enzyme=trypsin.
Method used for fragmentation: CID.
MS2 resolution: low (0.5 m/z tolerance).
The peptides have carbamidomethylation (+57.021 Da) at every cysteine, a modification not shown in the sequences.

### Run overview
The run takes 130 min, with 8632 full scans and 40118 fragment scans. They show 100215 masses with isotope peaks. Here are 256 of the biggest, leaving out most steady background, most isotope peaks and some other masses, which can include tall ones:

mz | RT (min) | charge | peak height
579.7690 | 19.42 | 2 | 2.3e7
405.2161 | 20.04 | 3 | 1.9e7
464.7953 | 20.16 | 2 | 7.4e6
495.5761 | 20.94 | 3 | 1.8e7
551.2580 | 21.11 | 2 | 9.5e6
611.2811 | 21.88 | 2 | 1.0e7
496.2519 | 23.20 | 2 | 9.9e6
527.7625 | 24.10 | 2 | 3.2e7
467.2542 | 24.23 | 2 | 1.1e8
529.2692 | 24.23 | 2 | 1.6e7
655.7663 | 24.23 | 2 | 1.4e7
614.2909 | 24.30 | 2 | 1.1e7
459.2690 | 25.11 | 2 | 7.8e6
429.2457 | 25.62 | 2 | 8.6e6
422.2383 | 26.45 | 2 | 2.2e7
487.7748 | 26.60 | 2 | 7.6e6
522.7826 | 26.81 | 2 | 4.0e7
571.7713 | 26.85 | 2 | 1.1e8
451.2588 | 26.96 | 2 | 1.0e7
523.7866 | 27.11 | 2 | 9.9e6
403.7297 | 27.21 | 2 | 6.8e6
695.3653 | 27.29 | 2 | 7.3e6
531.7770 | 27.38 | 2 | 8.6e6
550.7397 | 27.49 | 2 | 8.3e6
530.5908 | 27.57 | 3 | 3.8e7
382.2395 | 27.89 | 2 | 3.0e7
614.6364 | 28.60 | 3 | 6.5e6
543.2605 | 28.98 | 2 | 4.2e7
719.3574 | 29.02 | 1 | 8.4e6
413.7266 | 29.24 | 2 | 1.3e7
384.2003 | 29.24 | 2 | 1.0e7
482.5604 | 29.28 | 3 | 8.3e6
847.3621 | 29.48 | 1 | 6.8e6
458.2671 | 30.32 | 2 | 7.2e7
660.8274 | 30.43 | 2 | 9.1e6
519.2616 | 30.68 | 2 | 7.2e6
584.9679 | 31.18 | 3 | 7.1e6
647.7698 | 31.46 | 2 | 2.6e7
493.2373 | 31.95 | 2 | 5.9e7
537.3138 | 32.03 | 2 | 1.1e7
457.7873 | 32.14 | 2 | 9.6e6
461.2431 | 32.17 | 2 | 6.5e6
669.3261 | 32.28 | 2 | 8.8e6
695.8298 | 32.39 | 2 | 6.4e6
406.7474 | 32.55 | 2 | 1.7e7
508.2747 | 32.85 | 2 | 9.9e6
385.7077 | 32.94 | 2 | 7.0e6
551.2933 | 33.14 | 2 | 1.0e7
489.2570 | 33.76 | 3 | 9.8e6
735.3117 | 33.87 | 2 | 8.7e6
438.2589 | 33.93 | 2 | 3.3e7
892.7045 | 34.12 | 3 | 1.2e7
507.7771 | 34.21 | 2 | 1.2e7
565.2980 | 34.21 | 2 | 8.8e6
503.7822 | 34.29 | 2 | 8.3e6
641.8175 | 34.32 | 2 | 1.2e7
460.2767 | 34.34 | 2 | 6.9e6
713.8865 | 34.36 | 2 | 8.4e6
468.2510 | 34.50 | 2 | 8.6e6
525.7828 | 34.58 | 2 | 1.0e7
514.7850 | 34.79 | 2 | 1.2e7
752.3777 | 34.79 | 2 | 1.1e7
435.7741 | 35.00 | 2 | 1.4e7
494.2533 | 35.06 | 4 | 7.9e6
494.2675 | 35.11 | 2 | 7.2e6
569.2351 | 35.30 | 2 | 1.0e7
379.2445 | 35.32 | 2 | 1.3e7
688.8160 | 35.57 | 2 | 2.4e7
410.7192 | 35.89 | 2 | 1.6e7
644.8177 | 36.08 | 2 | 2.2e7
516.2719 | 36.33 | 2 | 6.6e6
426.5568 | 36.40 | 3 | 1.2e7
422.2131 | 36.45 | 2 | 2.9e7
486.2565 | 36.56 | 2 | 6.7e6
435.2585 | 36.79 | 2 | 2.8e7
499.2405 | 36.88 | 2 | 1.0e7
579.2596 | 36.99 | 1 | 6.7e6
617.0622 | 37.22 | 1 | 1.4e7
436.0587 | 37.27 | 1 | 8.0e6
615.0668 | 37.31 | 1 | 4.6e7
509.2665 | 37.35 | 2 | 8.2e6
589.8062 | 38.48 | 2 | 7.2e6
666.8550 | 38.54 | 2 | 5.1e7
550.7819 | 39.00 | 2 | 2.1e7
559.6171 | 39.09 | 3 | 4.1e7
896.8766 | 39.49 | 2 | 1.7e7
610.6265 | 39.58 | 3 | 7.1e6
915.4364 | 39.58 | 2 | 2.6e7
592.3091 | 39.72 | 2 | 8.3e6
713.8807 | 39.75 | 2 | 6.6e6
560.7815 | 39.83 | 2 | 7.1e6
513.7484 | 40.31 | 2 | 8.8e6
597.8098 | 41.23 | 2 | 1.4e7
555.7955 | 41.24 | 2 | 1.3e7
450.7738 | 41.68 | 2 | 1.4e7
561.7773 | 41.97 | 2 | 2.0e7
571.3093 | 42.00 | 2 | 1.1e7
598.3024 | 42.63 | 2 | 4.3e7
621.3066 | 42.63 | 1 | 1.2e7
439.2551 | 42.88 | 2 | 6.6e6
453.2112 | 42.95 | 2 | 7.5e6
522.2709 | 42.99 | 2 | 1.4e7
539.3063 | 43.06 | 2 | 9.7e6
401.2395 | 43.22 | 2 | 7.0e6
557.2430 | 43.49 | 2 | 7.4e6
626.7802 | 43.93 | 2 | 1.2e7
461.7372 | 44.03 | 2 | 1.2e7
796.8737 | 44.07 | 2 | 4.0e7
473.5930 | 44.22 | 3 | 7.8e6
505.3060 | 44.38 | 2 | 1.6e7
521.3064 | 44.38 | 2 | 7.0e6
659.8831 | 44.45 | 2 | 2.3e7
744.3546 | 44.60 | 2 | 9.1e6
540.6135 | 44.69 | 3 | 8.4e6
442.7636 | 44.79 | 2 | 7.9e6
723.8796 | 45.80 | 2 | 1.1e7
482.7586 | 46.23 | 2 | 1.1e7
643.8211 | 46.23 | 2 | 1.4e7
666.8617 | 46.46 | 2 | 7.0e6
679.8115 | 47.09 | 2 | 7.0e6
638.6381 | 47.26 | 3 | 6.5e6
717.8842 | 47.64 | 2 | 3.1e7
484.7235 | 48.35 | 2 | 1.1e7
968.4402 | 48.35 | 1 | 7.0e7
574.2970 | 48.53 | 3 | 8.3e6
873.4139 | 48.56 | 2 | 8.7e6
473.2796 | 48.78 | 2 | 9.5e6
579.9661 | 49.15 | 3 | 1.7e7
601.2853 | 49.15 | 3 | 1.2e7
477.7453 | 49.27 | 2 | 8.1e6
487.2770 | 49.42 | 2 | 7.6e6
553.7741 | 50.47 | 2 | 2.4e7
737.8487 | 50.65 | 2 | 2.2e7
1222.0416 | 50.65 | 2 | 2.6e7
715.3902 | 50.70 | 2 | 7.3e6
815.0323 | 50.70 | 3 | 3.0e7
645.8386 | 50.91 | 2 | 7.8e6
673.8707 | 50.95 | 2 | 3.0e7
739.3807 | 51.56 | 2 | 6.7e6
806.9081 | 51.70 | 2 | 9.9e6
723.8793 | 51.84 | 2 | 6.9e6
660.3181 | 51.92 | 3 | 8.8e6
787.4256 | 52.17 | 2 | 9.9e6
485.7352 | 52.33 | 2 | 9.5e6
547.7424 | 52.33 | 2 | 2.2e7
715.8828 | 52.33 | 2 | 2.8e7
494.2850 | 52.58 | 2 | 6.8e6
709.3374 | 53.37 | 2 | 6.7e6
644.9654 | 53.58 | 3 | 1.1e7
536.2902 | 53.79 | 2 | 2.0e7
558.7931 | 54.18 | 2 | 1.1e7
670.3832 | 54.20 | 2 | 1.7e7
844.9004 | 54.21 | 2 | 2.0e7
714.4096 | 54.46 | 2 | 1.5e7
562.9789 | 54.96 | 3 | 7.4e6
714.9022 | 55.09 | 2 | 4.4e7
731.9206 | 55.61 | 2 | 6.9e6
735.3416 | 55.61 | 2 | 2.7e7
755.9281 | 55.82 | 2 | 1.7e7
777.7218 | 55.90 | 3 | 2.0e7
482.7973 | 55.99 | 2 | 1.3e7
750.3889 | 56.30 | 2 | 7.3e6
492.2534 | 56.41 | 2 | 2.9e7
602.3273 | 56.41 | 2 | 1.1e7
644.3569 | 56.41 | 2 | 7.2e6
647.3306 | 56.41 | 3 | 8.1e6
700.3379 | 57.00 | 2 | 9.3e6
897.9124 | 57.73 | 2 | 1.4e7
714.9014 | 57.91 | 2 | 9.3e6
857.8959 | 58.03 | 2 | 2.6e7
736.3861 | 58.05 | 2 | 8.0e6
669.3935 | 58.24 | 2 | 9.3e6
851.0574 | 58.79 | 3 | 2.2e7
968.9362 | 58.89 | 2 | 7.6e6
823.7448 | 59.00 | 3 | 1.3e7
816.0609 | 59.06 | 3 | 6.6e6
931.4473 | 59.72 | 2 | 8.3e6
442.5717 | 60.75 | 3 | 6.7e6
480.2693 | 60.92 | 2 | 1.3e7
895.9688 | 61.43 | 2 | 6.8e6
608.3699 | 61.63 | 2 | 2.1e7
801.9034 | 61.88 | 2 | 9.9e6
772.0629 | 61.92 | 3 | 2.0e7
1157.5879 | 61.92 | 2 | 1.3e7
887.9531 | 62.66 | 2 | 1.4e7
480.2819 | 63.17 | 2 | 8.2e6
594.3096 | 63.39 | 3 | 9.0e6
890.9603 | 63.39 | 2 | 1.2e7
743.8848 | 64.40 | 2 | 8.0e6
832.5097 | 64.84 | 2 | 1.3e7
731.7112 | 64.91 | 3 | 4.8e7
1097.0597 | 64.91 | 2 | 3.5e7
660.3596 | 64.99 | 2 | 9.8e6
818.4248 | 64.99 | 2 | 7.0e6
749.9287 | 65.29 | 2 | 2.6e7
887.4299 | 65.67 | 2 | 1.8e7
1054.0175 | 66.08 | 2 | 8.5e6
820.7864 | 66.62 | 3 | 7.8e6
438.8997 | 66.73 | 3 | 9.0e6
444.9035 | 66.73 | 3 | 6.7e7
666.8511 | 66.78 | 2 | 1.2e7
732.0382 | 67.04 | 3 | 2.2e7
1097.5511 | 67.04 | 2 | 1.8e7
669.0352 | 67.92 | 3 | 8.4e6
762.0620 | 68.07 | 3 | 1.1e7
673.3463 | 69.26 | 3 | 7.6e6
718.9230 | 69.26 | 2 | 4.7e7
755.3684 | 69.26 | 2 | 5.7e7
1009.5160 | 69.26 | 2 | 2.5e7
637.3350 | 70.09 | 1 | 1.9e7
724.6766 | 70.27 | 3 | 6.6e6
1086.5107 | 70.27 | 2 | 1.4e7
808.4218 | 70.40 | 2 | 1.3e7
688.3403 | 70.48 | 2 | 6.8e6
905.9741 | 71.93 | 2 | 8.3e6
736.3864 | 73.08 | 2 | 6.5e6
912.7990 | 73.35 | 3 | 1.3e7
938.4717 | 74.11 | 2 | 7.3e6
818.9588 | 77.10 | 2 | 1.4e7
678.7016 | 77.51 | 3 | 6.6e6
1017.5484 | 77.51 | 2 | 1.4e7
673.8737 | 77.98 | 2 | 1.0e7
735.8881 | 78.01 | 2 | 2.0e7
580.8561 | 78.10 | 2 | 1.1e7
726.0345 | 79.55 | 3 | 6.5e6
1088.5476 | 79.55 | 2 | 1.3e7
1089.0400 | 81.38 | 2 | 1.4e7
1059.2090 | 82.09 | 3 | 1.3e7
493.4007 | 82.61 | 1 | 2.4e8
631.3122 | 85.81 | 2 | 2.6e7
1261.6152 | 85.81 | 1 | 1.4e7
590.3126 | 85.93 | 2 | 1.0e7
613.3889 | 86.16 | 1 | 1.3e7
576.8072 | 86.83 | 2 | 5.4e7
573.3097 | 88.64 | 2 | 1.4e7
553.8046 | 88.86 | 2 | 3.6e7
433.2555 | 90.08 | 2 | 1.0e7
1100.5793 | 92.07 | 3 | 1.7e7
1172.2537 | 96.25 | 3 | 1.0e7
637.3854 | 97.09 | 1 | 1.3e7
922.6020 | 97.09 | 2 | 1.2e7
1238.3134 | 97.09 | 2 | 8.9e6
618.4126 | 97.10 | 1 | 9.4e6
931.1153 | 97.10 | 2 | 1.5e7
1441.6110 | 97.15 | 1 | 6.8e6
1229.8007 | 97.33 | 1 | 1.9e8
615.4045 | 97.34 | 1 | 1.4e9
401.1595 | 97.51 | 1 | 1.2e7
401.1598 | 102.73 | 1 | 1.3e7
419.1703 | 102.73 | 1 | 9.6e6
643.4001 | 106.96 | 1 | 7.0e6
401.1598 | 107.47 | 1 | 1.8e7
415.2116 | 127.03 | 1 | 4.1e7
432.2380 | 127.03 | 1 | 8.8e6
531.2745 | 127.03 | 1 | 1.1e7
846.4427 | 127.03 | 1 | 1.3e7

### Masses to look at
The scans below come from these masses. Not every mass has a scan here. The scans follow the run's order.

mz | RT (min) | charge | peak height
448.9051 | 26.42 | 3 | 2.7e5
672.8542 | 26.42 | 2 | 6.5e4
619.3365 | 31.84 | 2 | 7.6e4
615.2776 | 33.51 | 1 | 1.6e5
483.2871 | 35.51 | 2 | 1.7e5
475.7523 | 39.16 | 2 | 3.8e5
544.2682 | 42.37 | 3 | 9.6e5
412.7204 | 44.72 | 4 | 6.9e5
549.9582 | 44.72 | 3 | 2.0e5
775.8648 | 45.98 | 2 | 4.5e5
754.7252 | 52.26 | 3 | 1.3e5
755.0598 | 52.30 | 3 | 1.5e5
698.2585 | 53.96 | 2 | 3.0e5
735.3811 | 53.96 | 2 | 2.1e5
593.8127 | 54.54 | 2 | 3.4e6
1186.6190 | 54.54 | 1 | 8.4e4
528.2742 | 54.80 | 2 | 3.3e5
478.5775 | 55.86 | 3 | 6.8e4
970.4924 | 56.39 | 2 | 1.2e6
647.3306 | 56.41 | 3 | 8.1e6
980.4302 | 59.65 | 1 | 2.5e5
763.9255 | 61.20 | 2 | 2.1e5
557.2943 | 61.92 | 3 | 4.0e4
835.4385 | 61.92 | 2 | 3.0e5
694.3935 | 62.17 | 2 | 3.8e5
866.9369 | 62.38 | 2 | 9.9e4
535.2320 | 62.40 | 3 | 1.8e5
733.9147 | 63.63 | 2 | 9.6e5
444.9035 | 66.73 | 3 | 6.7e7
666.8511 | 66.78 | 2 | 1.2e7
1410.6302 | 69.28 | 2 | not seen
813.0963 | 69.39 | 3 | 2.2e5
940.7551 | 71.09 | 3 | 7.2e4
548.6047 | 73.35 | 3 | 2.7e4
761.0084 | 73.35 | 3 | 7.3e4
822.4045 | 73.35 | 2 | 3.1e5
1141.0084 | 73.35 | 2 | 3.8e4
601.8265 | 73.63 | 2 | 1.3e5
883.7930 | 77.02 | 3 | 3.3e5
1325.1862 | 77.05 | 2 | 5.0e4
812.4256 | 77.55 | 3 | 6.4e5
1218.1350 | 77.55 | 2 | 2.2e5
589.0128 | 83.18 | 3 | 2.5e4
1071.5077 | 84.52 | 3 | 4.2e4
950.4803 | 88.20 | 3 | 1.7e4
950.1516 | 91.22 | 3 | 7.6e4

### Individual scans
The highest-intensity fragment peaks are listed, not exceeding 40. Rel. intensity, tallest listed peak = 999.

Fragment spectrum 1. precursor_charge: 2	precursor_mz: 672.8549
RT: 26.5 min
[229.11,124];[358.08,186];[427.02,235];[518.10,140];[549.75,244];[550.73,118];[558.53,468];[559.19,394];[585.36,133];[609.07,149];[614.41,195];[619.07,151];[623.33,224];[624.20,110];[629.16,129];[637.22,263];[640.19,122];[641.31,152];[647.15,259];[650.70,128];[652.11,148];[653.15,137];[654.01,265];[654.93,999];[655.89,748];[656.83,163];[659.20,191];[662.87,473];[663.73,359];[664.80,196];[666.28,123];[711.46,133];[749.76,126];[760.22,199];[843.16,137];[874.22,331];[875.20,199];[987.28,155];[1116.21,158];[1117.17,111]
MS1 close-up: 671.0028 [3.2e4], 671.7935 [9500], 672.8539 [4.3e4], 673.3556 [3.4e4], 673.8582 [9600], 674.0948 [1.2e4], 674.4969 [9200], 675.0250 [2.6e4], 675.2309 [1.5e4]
Peptide candidates:
1. VEELNLEENKK	0.99
Marked peaks:
  558.53 y_9++
  874.22 y_7
  647.15 y_5
  623.33 y_10++
  875.20 y_7 13C
  760.22 y_6
  358.08 b_3
  1116.21 y_9
  987.28 y_8
  518.10 y_4
  629.16 y_5-H2O
  229.11 b_2
  1117.17 y_9 13C

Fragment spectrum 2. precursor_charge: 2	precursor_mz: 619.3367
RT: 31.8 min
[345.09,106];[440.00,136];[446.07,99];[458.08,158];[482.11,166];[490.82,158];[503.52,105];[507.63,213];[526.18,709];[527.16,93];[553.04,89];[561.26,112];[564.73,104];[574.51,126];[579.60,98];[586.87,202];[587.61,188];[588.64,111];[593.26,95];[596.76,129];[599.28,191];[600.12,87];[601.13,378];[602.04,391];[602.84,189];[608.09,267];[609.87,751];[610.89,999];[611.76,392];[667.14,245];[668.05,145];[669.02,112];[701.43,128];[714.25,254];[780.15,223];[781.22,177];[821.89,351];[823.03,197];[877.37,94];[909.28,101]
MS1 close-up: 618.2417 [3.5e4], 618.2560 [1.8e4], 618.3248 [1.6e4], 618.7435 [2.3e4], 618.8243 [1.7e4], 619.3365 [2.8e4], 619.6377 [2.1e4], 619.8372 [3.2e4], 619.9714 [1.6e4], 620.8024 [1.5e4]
Peptide candidates:
1. SVAAELGQHGIR	0.99
Marked peaks:
  609.87 precursor-H2O++
  526.18 y_10++
  667.14 y_6
  780.15 y_7
  482.11 y_4
  490.82 y_9++
  458.08 b_5
  440.00 b_5-H2O
  345.09 y_3
  909.28 y_8
  553.04 b_6-H2O

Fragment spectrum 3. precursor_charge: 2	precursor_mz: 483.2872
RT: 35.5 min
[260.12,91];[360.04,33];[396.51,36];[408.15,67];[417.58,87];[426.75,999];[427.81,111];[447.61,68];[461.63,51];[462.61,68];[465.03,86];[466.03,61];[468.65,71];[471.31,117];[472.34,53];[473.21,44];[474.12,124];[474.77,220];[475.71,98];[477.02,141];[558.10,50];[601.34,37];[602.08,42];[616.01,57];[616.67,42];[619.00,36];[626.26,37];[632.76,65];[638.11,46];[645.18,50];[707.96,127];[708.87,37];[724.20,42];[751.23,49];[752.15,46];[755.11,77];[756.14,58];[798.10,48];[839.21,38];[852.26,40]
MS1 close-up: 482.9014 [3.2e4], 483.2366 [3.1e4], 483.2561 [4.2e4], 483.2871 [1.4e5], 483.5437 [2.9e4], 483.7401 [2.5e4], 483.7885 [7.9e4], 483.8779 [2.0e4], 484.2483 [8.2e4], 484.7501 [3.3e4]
Peptide candidates:
1. IPEVVPSPK	0.25
2. something else	0.75
Marked peaks:
  426.75 y_8++
  474.12 precursor-H2O++
  626.26 y_6

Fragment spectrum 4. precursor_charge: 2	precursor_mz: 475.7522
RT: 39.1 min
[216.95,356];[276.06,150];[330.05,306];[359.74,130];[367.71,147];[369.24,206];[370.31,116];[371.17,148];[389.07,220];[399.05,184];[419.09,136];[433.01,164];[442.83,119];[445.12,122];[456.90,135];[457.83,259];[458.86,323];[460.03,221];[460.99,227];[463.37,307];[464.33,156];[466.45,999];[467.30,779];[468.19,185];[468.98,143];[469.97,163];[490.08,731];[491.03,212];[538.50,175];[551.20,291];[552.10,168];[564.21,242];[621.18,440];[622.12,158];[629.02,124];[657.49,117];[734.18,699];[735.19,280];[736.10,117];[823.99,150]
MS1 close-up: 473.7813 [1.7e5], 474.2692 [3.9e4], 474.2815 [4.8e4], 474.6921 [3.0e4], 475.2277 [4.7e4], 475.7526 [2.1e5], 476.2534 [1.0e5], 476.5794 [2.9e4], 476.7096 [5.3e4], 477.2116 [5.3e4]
Peptide candidates:
1. TDLMTITR	0.80
2. something else	0.20
Marked peaks:
  466.45 precursor-H2O++
  490.08 y_4
  734.18 y_6
  621.18 y_5
  216.95 b_2
  330.05 b_3
  735.19 y_6 13C
  460.99 b_4
  389.07 y_3
  491.03 y_4 13C
  433.01 a_4
  622.12 y_5 13C
  276.06 y_2
  367.71 y_6++

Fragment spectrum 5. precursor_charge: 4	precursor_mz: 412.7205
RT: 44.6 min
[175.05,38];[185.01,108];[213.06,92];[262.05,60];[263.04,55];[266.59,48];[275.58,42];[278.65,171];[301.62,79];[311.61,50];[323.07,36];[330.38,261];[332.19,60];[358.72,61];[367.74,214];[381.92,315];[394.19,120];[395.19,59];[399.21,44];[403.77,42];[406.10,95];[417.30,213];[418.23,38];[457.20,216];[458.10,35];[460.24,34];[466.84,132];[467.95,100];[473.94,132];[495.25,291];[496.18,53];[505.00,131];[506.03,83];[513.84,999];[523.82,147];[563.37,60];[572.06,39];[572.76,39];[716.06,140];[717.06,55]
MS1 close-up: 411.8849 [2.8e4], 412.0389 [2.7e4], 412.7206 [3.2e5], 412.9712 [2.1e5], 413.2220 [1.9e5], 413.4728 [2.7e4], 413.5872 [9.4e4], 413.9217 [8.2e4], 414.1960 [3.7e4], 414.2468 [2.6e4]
Peptide candidates:
1. LDFEPGGVVALHTHR	0.99
Marked peaks:
  381.92 y_11+++
  495.25 y_9++
  367.74 y_6++
  417.30 y_7++
  278.65 y_7+++
  523.82 y_10++
  466.84 y_8++
  473.94 y_13+++
  332.19 y_5++
  399.21 b_8-H2O++
  175.05 y_1

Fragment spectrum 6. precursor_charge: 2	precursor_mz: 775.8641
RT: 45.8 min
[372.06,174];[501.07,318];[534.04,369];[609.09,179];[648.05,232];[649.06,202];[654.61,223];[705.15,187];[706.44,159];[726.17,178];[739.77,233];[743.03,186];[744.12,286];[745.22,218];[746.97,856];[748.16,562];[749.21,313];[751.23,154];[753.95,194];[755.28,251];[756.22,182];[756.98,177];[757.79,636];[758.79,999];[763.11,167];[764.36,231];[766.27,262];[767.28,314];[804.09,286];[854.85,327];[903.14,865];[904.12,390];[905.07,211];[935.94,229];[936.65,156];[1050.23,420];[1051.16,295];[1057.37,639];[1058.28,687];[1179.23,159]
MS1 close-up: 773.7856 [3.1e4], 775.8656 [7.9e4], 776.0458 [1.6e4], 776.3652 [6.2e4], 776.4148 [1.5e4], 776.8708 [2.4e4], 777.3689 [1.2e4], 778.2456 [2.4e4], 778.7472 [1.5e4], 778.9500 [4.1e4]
Peptide candidates:
1. LEEEFGVNVEEEK	0.99
Marked peaks:
  903.14 y_8
  746.97 y_6
  1050.23 y_9
  904.12 y_8 13C
  534.04 y_4
  501.07 b_4
  1051.16 y_9 13C
  804.09 b_7
  648.05 b_5
  654.61 y_11++
  705.15 b_6
  372.06 b_3
  1179.23 y_10

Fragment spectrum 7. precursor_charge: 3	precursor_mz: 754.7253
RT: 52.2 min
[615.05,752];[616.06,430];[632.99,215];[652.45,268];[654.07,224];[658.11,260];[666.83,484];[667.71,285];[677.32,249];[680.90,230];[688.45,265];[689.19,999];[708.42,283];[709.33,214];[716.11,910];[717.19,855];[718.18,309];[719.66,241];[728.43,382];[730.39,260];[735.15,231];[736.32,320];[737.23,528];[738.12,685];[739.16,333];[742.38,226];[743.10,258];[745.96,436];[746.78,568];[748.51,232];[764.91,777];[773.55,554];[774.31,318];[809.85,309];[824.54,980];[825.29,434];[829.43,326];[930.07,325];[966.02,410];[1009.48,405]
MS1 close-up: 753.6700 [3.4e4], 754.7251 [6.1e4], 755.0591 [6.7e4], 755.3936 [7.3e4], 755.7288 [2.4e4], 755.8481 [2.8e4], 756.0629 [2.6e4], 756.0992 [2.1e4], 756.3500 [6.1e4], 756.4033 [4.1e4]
Peptide candidates:
1. SGQAISLKEDGFVTLTPNQEK	0.90
Marked peaks:
  824.54 b_16++
  716.11 y_6
  615.05 y_5
  666.83 b_13++
  829.43 y_7
  930.07 b_18++ or y_8
  730.39 y_13-H2O++

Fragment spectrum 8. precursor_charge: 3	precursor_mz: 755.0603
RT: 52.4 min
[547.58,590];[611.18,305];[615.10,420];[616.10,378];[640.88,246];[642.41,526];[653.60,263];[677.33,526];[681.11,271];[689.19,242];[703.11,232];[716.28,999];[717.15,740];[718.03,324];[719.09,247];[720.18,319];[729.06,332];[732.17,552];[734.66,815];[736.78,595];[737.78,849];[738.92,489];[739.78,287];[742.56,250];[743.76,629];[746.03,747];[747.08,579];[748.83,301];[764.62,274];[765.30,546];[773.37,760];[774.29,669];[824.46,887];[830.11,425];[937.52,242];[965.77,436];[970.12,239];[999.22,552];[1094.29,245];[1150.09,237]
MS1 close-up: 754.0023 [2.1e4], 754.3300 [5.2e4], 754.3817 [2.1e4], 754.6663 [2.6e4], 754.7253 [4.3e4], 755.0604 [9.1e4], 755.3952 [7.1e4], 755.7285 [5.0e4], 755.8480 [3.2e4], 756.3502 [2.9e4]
Peptide candidates: unidentified

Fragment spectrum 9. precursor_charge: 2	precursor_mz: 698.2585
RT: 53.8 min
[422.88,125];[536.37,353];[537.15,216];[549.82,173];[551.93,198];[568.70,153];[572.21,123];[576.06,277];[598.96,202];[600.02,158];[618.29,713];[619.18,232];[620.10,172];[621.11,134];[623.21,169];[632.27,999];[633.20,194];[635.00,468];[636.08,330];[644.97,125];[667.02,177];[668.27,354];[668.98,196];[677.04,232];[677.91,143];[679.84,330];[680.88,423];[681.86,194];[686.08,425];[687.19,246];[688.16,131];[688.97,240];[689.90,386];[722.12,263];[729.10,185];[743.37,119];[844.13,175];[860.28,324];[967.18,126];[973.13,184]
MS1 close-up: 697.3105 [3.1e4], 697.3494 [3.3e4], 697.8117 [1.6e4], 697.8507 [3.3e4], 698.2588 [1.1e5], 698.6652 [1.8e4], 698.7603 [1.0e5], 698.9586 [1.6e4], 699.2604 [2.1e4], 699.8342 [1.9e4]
Peptide candidates:
1. CDFEDCHWLN	0.98
Marked peaks:
  632.27 b_9++
  618.29 y_9++
  689.90 precursor-NH3++
  688.97 precursor-H2O++
  551.93 b_4
  729.10 y_5
  973.13 y_7
  667.02 b_5
  844.13 y_6
  422.88 b_3

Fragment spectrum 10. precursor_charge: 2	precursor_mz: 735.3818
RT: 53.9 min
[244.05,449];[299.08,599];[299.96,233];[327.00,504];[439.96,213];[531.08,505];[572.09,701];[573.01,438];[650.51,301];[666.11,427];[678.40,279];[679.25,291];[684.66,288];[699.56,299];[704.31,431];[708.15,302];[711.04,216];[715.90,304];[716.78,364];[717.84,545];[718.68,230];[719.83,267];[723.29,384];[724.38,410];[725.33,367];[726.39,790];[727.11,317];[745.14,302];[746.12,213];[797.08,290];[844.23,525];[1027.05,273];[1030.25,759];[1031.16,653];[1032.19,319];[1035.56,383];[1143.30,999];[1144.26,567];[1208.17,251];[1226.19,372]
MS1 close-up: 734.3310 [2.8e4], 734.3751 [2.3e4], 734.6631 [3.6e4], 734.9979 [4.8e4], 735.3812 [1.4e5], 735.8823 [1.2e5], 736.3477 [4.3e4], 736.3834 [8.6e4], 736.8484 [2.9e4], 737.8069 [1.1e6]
Peptide candidates:
1. YYIGEVDVSTVPK	0.99
Marked peaks:
  1143.30 y_11
  726.39 precursor-H2O++
  1030.25 y_10
  572.09 y_11++
  299.08 a_2
  1144.26 y_11 13C
  844.23 y_8
  531.08 y_5
  327.00 b_2
  244.05 y_2
  1226.19 b_11
  745.14 y_7
  1208.17 b_11-H2O
  439.96 b_3

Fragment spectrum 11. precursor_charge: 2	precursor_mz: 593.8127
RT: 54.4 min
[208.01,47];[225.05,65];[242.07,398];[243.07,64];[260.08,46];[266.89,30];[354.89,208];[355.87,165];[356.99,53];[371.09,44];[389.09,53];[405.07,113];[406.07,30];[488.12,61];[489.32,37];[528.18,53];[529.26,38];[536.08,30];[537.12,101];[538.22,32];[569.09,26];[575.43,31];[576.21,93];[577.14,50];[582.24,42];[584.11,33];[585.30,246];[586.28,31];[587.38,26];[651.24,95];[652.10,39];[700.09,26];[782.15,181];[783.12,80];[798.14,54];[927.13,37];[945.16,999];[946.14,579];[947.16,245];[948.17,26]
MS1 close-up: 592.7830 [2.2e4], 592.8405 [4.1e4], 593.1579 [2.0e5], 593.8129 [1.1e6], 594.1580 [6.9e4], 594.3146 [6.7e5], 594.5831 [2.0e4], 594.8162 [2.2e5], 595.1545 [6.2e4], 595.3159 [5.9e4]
Peptide candidates:
1. LQYMYVELK	0.99
Marked peaks:
  945.16 y_7
  946.14 y_7 13C
  242.07 b_2
  782.15 y_6
  405.07 b_3
  537.12 y_8++
  651.24 y_5
  783.12 y_6 13C
  225.05 b_2-NH3
  488.12 y_4
  798.14 b_6
  389.09 y_3
  260.08 y_2
  371.09 y_3-H2O
  652.10 y_5 13C
  536.08 b_4
  406.07 b_3 13C

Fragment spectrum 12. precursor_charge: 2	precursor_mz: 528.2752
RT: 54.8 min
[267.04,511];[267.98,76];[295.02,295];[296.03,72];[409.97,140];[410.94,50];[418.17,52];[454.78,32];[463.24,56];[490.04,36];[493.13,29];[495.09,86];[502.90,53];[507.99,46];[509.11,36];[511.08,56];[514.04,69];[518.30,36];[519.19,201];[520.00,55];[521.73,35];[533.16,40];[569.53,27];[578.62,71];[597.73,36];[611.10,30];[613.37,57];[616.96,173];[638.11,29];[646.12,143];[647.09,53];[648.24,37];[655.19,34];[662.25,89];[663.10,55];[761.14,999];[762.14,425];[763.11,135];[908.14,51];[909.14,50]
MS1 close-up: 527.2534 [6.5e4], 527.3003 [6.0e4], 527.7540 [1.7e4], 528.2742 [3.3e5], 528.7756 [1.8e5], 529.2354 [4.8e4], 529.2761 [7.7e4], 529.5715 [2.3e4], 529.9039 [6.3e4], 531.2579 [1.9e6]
Peptide candidates:
1. FFDLDATVK	0.99
Marked peaks:
  761.14 y_7
  267.04 a_2 or y_5++
  762.14 y_7 13C
  295.02 b_2
  519.19 precursor-H2O++
  646.12 y_6
  409.97 b_3
  495.09 a_4
  647.09 y_6 13C
  418.17 y_4
  908.14 y_8
  410.94 b_3 13C
  533.16 y_5
  638.11 b_5

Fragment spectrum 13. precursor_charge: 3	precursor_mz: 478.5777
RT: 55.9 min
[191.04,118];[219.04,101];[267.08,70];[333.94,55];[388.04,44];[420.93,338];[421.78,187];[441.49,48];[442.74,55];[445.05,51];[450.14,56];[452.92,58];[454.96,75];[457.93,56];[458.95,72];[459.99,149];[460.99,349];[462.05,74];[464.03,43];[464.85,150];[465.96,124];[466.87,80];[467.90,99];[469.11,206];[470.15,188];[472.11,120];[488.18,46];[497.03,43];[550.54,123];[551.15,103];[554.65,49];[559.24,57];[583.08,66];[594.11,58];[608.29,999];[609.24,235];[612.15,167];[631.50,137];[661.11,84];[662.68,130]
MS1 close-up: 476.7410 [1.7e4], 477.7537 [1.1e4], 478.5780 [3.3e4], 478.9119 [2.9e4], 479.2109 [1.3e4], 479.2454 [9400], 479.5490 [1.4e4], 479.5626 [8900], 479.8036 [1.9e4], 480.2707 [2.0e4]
Peptide candidates:
1. AFDFISDHLAAAR	0.98
Marked peaks:
  608.29 y_11++
  420.93 y_8++
  191.04 a_2
  551.15 y_10++
  219.04 b_2
  559.24 b_10++

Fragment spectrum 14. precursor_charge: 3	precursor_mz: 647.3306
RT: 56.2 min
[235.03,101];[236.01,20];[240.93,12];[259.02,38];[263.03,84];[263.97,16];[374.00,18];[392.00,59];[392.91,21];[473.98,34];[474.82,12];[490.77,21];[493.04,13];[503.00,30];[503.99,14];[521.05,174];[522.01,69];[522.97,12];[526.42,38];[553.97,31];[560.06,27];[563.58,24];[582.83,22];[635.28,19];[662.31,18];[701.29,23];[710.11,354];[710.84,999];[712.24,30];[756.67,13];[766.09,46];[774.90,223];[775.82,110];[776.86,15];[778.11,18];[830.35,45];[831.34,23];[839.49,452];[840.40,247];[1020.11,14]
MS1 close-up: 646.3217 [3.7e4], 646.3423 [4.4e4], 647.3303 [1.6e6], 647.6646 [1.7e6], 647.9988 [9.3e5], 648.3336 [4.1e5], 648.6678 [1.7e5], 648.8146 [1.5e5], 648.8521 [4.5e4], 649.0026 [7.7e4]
Peptide candidates:
1. DFEEPGTLAPTGLHLGGTK	0.90
Marked peaks:
  710.84 y_15++
  839.49 y_17++
  774.90 y_16++
  521.05 b_4
  235.03 a_2
  263.03 b_2
  522.01 b_4 13C
  392.00 b_3
  830.35 y_17-H2O++
  526.42 y_11++
  473.98 y_15+++
  503.00 b_4-H2O
  560.06 y_17+++
  701.29 y_15-H2O++
  582.83 y_12++
  490.77 y_10++
  392.91 b_3 13C

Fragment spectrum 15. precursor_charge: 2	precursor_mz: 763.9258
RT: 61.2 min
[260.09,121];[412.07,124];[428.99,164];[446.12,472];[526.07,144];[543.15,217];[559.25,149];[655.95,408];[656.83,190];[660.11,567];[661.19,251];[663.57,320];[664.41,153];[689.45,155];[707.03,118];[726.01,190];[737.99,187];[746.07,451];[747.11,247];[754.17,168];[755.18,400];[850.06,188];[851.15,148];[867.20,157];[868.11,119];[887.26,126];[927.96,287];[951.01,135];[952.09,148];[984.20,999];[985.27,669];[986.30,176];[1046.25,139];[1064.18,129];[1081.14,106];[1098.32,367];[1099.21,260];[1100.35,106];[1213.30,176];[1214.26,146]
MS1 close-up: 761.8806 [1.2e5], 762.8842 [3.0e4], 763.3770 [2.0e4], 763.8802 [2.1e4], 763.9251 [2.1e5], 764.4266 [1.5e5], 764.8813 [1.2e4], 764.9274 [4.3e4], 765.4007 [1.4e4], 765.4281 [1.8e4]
Peptide candidates:
1. LSIDNPNITIGELK	0.99
Marked peaks:
  984.20 y_9
  985.27 y_9 13C
  660.11 y_6
  446.12 y_4
  1098.32 y_10
  663.57 y_12++
  1099.21 y_10 13C
  661.19 y_6 13C
  543.15 b_5
  850.06 b_8-NH3
  1213.30 y_11
  754.17 b_7
  428.99 b_4
  867.20 b_8
  559.25 y_5
  1214.26 y_11 13C
  526.07 b_5-NH3
  887.26 y_8
  260.09 y_2

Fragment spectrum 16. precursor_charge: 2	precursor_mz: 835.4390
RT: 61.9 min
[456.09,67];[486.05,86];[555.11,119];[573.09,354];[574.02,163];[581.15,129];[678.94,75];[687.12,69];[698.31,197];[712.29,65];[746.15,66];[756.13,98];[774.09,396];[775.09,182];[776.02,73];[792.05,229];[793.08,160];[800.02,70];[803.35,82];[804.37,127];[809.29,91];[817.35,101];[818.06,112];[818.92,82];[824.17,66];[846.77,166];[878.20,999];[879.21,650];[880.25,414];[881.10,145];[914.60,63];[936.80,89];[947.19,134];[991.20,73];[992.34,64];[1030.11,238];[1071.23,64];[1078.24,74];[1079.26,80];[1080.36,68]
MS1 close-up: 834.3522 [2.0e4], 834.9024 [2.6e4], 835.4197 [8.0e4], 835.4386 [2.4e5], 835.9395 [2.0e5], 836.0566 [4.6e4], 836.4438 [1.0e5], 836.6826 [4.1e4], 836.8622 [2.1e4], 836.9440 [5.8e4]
Peptide candidates:
1. FVEESSIPTVTVFSK	0.90
Marked peaks:
  878.20 y_8
  879.21 y_8 13C
  774.09 b_7-H2O
  792.05 b_7
  775.09 b_7-H2O 13C
  581.15 y_5
  678.94 b_6
  1078.24 y_10
  991.20 y_9
  712.29 y_13++
  1071.23 b_10-H2O

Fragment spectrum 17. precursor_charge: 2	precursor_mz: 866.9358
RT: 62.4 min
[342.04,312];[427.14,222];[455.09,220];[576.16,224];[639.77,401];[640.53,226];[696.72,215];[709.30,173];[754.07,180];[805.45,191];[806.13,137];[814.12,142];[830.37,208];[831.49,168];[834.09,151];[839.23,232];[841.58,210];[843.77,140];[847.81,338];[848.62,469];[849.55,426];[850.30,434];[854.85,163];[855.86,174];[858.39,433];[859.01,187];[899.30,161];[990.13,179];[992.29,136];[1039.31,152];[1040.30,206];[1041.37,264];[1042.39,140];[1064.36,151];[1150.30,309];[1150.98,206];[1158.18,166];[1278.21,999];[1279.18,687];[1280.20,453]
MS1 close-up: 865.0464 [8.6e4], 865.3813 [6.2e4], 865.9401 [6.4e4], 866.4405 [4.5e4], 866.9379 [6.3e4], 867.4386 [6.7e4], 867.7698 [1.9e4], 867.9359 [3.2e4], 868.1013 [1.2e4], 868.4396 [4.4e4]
Peptide candidates:
1. LIDIPMSNCIN(+0.98)SGIGK	0.25
2. LIDIPMSN(+0.98)CINSGIGK	0.20
3. something else	0.55
Too few site-determining ions to place the modification firmly.
Marked peaks for the leading candidate:
  1278.21 y_12
  1279.18 y_12 13C
  639.77 y_12++
  342.04 b_3
  576.16 y_6
  427.14 a_4
  455.09 b_4
  754.07 y_14++

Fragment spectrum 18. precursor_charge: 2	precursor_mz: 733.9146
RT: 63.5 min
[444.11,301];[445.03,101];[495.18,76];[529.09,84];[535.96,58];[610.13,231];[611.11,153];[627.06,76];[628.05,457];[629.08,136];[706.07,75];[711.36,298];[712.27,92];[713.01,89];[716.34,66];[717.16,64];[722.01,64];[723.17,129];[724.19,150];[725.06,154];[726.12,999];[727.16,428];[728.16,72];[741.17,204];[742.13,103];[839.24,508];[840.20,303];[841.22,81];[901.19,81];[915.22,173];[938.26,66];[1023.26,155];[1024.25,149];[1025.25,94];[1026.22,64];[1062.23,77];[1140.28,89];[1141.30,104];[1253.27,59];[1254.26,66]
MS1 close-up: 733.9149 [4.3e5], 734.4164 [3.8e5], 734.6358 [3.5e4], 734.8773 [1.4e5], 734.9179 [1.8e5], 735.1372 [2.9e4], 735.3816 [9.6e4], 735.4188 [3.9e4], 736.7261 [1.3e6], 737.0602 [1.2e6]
Peptide candidates:
1. NVLDSVIPNAPSLK	0.99
Marked peaks:
  726.12 y_7
  839.24 y_8
  628.05 b_6
  727.16 y_7 13C
  840.20 y_8 13C
  444.11 y_4
  610.13 b_6-H2O
  741.17 b_7
  1023.26 b_10
  724.19 b_7-NH3
  629.08 y_6
  723.17 b_7-H2O
  742.13 b_7 13C
  445.03 y_4 13C
  1140.28 y_11
  529.09 b_5
  627.06 y_12++
  938.26 y_9

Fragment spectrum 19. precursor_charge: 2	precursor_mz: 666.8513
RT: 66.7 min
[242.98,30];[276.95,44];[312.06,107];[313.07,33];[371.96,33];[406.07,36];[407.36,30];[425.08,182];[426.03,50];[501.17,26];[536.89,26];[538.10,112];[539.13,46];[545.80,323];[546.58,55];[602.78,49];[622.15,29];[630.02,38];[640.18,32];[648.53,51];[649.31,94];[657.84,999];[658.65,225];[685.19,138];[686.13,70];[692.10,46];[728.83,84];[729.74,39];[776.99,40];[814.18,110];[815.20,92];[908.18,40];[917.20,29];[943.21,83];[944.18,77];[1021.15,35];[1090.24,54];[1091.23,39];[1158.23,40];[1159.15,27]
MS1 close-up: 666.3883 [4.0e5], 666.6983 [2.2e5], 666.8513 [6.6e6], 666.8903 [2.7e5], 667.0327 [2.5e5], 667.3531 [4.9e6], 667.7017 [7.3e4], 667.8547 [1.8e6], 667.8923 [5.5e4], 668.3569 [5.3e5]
Peptide candidates:
1. ELFEEFLLHR	0.99
Marked peaks:
  657.84 precursor-H2O++
  545.80 y_8++
  425.08 y_3
  685.19 y_5
  538.10 y_4
  814.18 y_6
  312.06 y_2
  943.21 y_7
  686.13 y_5 13C
  1090.24 y_8
  426.03 y_3 13C
  539.13 y_4 13C
  776.99 b_6-H2O
  1158.23 b_9
  908.18 b_7
  1091.23 y_8 13C
  630.02 b_5-H2O
  1021.15 b_8
  371.96 b_3-H2O
  242.98 b_2
  1159.15 b_9 13C
  501.17 b_4-H2O

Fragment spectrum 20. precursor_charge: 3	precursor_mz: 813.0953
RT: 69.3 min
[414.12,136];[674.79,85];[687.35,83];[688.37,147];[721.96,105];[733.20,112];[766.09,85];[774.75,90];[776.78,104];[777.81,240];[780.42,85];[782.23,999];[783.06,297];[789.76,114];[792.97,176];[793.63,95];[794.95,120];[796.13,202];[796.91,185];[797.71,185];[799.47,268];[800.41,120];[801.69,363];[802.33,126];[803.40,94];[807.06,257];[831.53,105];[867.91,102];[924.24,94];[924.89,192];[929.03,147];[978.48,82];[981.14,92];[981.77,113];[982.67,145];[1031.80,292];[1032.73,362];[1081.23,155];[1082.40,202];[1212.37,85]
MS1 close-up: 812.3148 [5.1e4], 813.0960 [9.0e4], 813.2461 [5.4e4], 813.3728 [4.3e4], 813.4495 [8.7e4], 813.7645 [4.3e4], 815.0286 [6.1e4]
Peptide candidates:
1. QFVTNDAVTIVNELEIQHPAAK	0.90
Marked peaks:
  782.23 y_14++
  924.89 y_17++
  688.37 b_6-NH3 or y_19+++
  981.77 y_18++
  831.53 y_15++
  674.79 y_12++
  687.35 b_6-H2O

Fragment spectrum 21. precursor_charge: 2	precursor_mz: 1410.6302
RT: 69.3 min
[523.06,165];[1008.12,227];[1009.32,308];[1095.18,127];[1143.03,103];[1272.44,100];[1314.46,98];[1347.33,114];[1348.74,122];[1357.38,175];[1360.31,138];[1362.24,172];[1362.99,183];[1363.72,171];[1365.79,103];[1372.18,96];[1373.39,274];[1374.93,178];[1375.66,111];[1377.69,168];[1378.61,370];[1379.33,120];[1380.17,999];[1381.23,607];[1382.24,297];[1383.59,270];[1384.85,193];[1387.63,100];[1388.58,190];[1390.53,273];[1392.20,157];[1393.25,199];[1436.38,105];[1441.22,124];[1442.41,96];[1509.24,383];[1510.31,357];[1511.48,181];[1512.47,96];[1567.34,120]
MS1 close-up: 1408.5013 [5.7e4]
Peptide candidates:
1. M(+15.99)MEEPLAFTSTWPSTSPATTN(+0.98)GGYAR	0.45
2. MM(+15.99)EEPLAFTSTWPSTSPATTN(+0.98)GGYAR	0.05
3. something else	0.50
Too few site-determining ions to place the modification firmly.
Marked peaks for the leading candidate:
  1380.17 y_14
  1381.23 y_14 13C
  1008.12 y_10
  523.06 y_5
  1095.18 y_11

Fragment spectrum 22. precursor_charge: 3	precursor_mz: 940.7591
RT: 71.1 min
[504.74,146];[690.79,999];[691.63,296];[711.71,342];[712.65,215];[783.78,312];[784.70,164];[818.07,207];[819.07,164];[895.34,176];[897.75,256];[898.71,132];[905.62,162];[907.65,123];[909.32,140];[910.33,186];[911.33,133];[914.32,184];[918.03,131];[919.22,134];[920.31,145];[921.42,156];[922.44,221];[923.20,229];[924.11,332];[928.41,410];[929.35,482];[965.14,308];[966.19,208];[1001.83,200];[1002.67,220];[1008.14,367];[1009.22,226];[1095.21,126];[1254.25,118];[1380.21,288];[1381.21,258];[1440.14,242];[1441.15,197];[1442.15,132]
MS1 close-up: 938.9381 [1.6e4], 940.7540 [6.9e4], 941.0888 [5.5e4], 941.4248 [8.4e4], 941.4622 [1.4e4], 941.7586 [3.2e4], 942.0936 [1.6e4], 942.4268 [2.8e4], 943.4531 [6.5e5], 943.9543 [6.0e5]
Peptide candidates:
1. MM(+15.99)EEPLAFTSTWPSTSPATTN(+0.98)GGYAR	0.45
2. M(+15.99)MEEPLAFTSTWPSTSPATTN(+0.98)GGYAR	0.35
3. something else	0.20
Too few site-determining ions to place the modification firmly.
Marked peaks for the leading candidate:
  690.79 y_14++
  928.41 y_18++
  1008.14 y_10
  783.78 y_15++
  965.14 b_8
  1380.21 y_14
  1381.21 y_14 13C
  897.75 b_16-H2O++
  1009.22 y_10 13C
  966.19 b_8 13C
  818.07 b_7
  1001.83 y_19++
  919.22 y_18-H2O++
  1095.21 y_11
  1254.25 b_11

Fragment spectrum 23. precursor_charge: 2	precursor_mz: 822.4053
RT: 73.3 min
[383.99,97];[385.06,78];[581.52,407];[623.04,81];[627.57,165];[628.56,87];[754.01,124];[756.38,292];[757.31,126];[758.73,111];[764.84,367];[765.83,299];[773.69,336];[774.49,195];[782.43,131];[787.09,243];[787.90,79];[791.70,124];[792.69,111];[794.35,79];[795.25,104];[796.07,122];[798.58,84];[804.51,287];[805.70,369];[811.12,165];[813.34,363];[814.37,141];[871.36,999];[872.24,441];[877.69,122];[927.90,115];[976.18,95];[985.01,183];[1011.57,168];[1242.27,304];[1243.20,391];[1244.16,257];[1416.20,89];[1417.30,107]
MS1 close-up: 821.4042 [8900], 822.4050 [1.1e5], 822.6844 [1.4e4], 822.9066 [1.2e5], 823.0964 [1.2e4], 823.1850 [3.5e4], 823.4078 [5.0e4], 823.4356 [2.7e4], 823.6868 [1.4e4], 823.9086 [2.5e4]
Peptide candidates:
1. INSSPYDIMAELYK	0.90
Marked peaks:
  813.34 precursor-H2O++
  1242.27 y_10
  383.99 b_4-H2O

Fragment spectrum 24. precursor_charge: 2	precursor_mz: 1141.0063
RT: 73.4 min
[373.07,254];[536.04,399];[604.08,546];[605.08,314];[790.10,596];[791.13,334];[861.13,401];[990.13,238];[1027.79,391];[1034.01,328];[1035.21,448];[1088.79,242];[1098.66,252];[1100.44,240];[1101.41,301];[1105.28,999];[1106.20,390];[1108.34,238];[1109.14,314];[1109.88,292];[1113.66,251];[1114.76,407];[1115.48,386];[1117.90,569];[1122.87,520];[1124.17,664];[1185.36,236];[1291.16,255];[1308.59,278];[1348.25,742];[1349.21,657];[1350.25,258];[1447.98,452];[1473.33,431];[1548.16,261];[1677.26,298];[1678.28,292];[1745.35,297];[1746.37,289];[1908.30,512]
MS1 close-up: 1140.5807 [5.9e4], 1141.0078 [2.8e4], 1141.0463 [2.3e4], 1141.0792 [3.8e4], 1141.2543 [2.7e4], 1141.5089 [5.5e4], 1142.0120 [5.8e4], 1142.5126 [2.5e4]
Peptide candidates:
1. LLM(+15.99)DDESLGWDEAWDVTNR	0.99
Marked peaks:
  1105.28 y_9
  1348.25 y_11
  1349.21 y_11 13C
  790.10 y_6
  604.08 y_5 or b_5
  1473.33 b_13-H2O
  861.13 y_7
  1027.79 y_17++
  1106.20 y_9 13C
  791.13 y_6 13C
  1677.26 b_14 or y_14
  1291.16 b_11 or y_10
  373.07 y_3-NH3
  990.13 y_8 or b_9

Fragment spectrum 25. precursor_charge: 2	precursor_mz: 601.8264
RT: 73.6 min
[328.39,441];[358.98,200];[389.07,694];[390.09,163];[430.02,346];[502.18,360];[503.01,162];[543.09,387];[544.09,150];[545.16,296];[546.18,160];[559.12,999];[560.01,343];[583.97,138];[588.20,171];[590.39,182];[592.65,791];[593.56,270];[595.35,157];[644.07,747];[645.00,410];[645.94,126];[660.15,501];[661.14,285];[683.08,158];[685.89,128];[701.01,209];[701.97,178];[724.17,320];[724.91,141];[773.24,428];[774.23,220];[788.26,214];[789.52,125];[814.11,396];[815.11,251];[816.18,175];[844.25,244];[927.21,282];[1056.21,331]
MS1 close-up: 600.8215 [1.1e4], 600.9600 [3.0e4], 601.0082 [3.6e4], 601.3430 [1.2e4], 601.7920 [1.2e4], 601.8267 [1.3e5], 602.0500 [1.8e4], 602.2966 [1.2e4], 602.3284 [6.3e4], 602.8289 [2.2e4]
Peptide candidates:
1. (+42.01)-ANMALTGILEK	0.99
Marked peaks:
  559.12 y_5
  592.65 precursor-H2O++
  644.07 b_6
  389.07 y_3
  660.15 y_6
  773.24 y_7
  645.00 b_6 13C
  814.11 b_8
  543.09 b_5
  502.18 y_4
  430.02 b_4
  560.01 y_5 13C
  1056.21 b_10
  545.16 y_10++
  661.14 y_6 13C
  927.21 b_9
  815.11 b_8 13C
  844.25 y_8
  774.23 y_7 13C
  701.01 b_7
  358.98 b_3
  390.09 y_3 13C
  503.01 y_4 13C
  683.08 b_7-H2O
  544.09 b_5 13C

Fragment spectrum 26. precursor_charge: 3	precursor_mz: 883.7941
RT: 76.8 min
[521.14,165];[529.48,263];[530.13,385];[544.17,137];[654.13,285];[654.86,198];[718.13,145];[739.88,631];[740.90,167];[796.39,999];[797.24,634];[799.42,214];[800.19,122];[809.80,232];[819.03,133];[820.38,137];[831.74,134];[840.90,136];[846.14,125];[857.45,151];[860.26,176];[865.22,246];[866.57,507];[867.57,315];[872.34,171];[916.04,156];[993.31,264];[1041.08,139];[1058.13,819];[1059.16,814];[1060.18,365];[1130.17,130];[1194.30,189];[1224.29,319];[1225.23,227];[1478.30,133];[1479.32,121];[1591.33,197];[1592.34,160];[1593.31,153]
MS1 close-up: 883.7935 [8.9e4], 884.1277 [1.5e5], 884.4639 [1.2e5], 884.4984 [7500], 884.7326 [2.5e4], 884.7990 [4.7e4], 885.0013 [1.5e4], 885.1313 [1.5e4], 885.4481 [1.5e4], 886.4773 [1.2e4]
Peptide candidates:
1. IPIVNPSTEEIIGDIPAATAEDVER	0.60
2. something else	0.40
Marked peaks:
  796.39 b_15++
  739.88 b_14++
  530.13 y_10++
  654.13 b_12++
  993.31 b_20-H2O++
  872.34 y_8-H2O
  916.04 b_18++
  718.13 y_6
  840.90 y_16-H2O++

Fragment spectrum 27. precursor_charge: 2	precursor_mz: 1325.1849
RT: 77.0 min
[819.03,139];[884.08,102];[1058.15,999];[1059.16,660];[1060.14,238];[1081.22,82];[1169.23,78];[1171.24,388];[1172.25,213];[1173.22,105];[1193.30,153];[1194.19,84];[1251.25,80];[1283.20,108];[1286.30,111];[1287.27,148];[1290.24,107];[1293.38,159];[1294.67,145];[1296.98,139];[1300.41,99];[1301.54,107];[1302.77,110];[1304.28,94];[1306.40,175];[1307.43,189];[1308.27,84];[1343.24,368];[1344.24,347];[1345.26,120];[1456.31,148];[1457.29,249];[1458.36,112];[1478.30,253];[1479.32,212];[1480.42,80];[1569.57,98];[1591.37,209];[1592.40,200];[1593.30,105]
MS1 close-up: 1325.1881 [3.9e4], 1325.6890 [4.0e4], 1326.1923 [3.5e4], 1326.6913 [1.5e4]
Peptide candidates:
1. IPIVNPSTEEIIGDIPAATAEDVER	0.90
Marked peaks:
  1058.15 y_10
  1059.16 y_10 13C
  1171.24 y_11
  1343.24 y_13
  1344.24 y_13 13C
  1172.25 y_11 13C
  1306.40 b_12
  1193.30 b_11
  1456.31 y_14
  819.03 y_7
  1286.30 y_12
  1569.57 y_15
  1194.19 b_11 13C

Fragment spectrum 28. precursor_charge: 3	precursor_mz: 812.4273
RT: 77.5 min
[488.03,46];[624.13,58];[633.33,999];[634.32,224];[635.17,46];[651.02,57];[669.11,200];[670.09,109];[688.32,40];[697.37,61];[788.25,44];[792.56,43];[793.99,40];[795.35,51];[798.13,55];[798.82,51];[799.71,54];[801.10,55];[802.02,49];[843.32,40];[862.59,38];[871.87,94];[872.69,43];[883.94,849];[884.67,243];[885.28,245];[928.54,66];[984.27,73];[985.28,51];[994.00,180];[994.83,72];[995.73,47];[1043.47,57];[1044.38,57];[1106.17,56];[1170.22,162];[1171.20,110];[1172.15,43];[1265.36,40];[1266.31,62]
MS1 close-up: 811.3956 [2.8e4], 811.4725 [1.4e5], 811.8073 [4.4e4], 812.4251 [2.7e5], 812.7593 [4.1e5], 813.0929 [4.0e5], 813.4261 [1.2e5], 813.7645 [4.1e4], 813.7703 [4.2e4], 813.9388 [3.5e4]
Peptide candidates:
1. SYVVGYFPEQPPSPGSGLLSVVR	0.90
Marked peaks:
  633.33 y_13++
  883.94 y_17++
  885.28 a_8
  669.11 b_6
  994.00 y_19++
  1170.22 b_10
  1171.20 b_10 13C
  670.09 b_6 13C
  984.27 y_10
  697.37 y_14++
  651.02 b_6-H2O
  1043.47 y_20++
  798.13 b_7-H2O
  985.28 y_10 13C
  488.03 b_5-H2O
  1265.36 y_13

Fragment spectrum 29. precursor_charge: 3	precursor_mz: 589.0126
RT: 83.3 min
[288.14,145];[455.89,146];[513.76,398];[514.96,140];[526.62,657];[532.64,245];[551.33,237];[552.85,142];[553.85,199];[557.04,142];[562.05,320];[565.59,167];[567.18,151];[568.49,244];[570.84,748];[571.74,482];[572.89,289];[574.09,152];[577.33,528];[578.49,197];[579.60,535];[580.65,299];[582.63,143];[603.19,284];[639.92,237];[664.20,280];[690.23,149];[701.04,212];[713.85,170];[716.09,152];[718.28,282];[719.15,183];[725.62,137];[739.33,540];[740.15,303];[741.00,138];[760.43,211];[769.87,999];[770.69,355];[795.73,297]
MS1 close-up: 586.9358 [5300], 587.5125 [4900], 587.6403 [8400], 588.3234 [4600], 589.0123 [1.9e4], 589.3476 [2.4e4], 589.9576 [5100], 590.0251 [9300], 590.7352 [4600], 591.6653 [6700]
Peptide candidates:
1. LLPQVLESALDAQVLR	0.80
2. something else	0.20
Marked peaks:
  769.87 y_14++
  739.33 b_14++
  795.73 b_15++
  664.20 b_6
  532.64 b_10++
  551.33 y_10++ or b_5
  701.04 y_6
  288.14 y_2

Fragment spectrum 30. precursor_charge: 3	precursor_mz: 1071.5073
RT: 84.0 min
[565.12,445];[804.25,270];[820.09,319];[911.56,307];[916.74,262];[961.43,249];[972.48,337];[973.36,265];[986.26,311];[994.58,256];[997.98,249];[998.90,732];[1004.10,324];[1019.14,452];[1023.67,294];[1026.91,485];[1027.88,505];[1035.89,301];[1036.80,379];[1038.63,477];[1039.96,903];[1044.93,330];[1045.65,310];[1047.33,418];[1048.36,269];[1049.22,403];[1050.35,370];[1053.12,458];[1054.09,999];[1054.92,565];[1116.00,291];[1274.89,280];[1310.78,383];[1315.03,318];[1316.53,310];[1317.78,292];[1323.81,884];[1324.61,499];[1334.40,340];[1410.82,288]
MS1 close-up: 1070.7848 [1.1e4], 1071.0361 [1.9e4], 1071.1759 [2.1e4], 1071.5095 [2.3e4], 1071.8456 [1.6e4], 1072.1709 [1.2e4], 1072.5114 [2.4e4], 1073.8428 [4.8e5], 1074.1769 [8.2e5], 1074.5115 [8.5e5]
Peptide candidates: no confident match

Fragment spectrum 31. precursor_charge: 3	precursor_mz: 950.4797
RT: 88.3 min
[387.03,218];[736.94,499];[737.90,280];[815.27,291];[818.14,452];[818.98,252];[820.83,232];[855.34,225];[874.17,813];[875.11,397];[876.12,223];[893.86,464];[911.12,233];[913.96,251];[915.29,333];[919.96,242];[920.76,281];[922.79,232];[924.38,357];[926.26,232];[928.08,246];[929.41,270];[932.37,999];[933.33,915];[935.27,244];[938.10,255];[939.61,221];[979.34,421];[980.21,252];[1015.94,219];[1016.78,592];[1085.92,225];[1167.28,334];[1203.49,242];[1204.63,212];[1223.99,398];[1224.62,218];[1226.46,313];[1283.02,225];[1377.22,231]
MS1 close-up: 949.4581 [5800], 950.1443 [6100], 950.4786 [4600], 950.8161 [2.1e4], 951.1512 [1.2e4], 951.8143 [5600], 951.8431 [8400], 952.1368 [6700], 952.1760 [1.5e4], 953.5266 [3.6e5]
Peptide candidates:
1. YCPNALVNMISNPVN(+0.98)STVPIAAEVFK	0.50
2. something else	0.50
Marked peaks:
  932.37 b_8
  874.17 y_8
  1016.78 y_19++
  736.94 y_14++
  893.86 y_17++
  818.14 b_7
  979.34 b_18-H2O++
  875.11 y_8 13C
  915.29 b_8-NH3
  818.98 b_7 13C
  1377.22 b_12

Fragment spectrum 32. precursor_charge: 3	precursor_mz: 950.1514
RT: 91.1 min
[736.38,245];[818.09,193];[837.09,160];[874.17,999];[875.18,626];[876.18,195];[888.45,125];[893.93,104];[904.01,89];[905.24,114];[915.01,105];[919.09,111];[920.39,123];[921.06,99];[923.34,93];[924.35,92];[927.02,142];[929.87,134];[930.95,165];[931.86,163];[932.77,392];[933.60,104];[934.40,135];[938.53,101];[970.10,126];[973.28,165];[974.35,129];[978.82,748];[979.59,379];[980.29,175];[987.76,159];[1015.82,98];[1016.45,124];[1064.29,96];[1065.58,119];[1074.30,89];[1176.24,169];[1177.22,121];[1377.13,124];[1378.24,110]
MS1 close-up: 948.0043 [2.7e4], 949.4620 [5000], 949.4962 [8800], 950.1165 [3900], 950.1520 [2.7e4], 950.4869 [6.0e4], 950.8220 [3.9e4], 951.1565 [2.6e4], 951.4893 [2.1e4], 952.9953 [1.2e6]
Peptide candidates:
1. YCPNALVNMISNPVNSTVPIAAEVFK	0.90
Marked peaks:
  874.17 y_8
  978.82 b_18-H2O++
  875.18 y_8 13C
  736.38 y_14++
  818.09 b_7
  1176.24 b_10
  973.28 y_9
  837.09 y_16++
  987.76 b_18++
  974.35 y_9 13C
  1177.22 b_10 13C
  1065.58 y_20++
  938.53 b_17++
  1015.82 y_19++
  1074.30 y_10

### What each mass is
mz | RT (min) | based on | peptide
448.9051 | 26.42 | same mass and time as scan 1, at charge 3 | VEELNLEENKK
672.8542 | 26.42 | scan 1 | VEELNLEENKK
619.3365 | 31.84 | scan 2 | SVAAELGQHGIR
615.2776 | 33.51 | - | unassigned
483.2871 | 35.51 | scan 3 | IPEVVPSPK (only a guess)
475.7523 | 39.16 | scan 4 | TDLMTITR (uncertain)
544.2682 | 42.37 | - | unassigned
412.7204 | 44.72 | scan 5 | LDFEPGGVVALHTHR
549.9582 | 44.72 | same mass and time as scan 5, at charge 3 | LDFEPGGVVALHTHR
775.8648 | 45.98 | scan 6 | LEEEFGVNVEEEK
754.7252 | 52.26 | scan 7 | SGQAISLKEDGFVTLTPNQEK
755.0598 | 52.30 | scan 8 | unassigned
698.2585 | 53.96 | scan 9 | CDFEDCHWLN
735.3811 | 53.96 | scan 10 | YYIGEVDVSTVPK
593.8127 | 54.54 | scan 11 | LQYMYVELK
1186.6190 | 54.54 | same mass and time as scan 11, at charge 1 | LQYMYVELK
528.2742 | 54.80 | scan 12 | FFDLDATVK
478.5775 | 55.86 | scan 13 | AFDFISDHLAAAR
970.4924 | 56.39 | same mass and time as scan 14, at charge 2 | DFEEPGTLAPTGLHLGGTK
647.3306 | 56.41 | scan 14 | DFEEPGTLAPTGLHLGGTK
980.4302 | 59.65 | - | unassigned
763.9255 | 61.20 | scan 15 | LSIDNPNITIGELK
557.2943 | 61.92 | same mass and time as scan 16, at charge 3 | FVEESSIPTVTVFSK
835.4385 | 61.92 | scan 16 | FVEESSIPTVTVFSK
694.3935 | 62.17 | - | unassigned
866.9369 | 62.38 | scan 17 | LIDIPMSNCIN(+0.98)SGIGK (only a guess)
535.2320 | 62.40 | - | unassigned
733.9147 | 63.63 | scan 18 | NVLDSVIPNAPSLK
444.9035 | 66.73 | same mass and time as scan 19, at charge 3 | ELFEEFLLHR
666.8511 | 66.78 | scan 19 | ELFEEFLLHR
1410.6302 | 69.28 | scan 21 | M(+15.99)MEEPLAFTSTWPSTSPATTN(+0.98)GGYAR (only a guess)
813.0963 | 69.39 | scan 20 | QFVTNDAVTIVNELEIQHPAAK
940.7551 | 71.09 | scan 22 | MM(+15.99)EEPLAFTSTWPSTSPATTN(+0.98)GGYAR (site uncertain)
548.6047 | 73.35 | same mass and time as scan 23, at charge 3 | INSSPYDIMAELYK
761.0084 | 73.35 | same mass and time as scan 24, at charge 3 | LLM(+15.99)DDESLGWDEAWDVTNR
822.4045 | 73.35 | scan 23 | INSSPYDIMAELYK
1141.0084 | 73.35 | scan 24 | LLM(+15.99)DDESLGWDEAWDVTNR
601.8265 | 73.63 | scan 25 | (+42.01)-ANMALTGILEK
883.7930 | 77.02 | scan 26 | IPIVNPSTEEIIGDIPAATAEDVER (uncertain)
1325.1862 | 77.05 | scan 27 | IPIVNPSTEEIIGDIPAATAEDVER
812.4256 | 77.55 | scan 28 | SYVVGYFPEQPPSPGSGLLSVVR
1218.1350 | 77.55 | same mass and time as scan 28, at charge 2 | SYVVGYFPEQPPSPGSGLLSVVR
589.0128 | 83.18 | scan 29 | LLPQVLESALDAQVLR (uncertain)
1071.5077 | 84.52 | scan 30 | unassigned
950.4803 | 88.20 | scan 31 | YCPNALVNMISNPVN(+0.98)STVPIAAEVFK (only a guess)
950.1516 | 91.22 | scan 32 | YCPNALVNMISNPVNSTVPIAAEVFK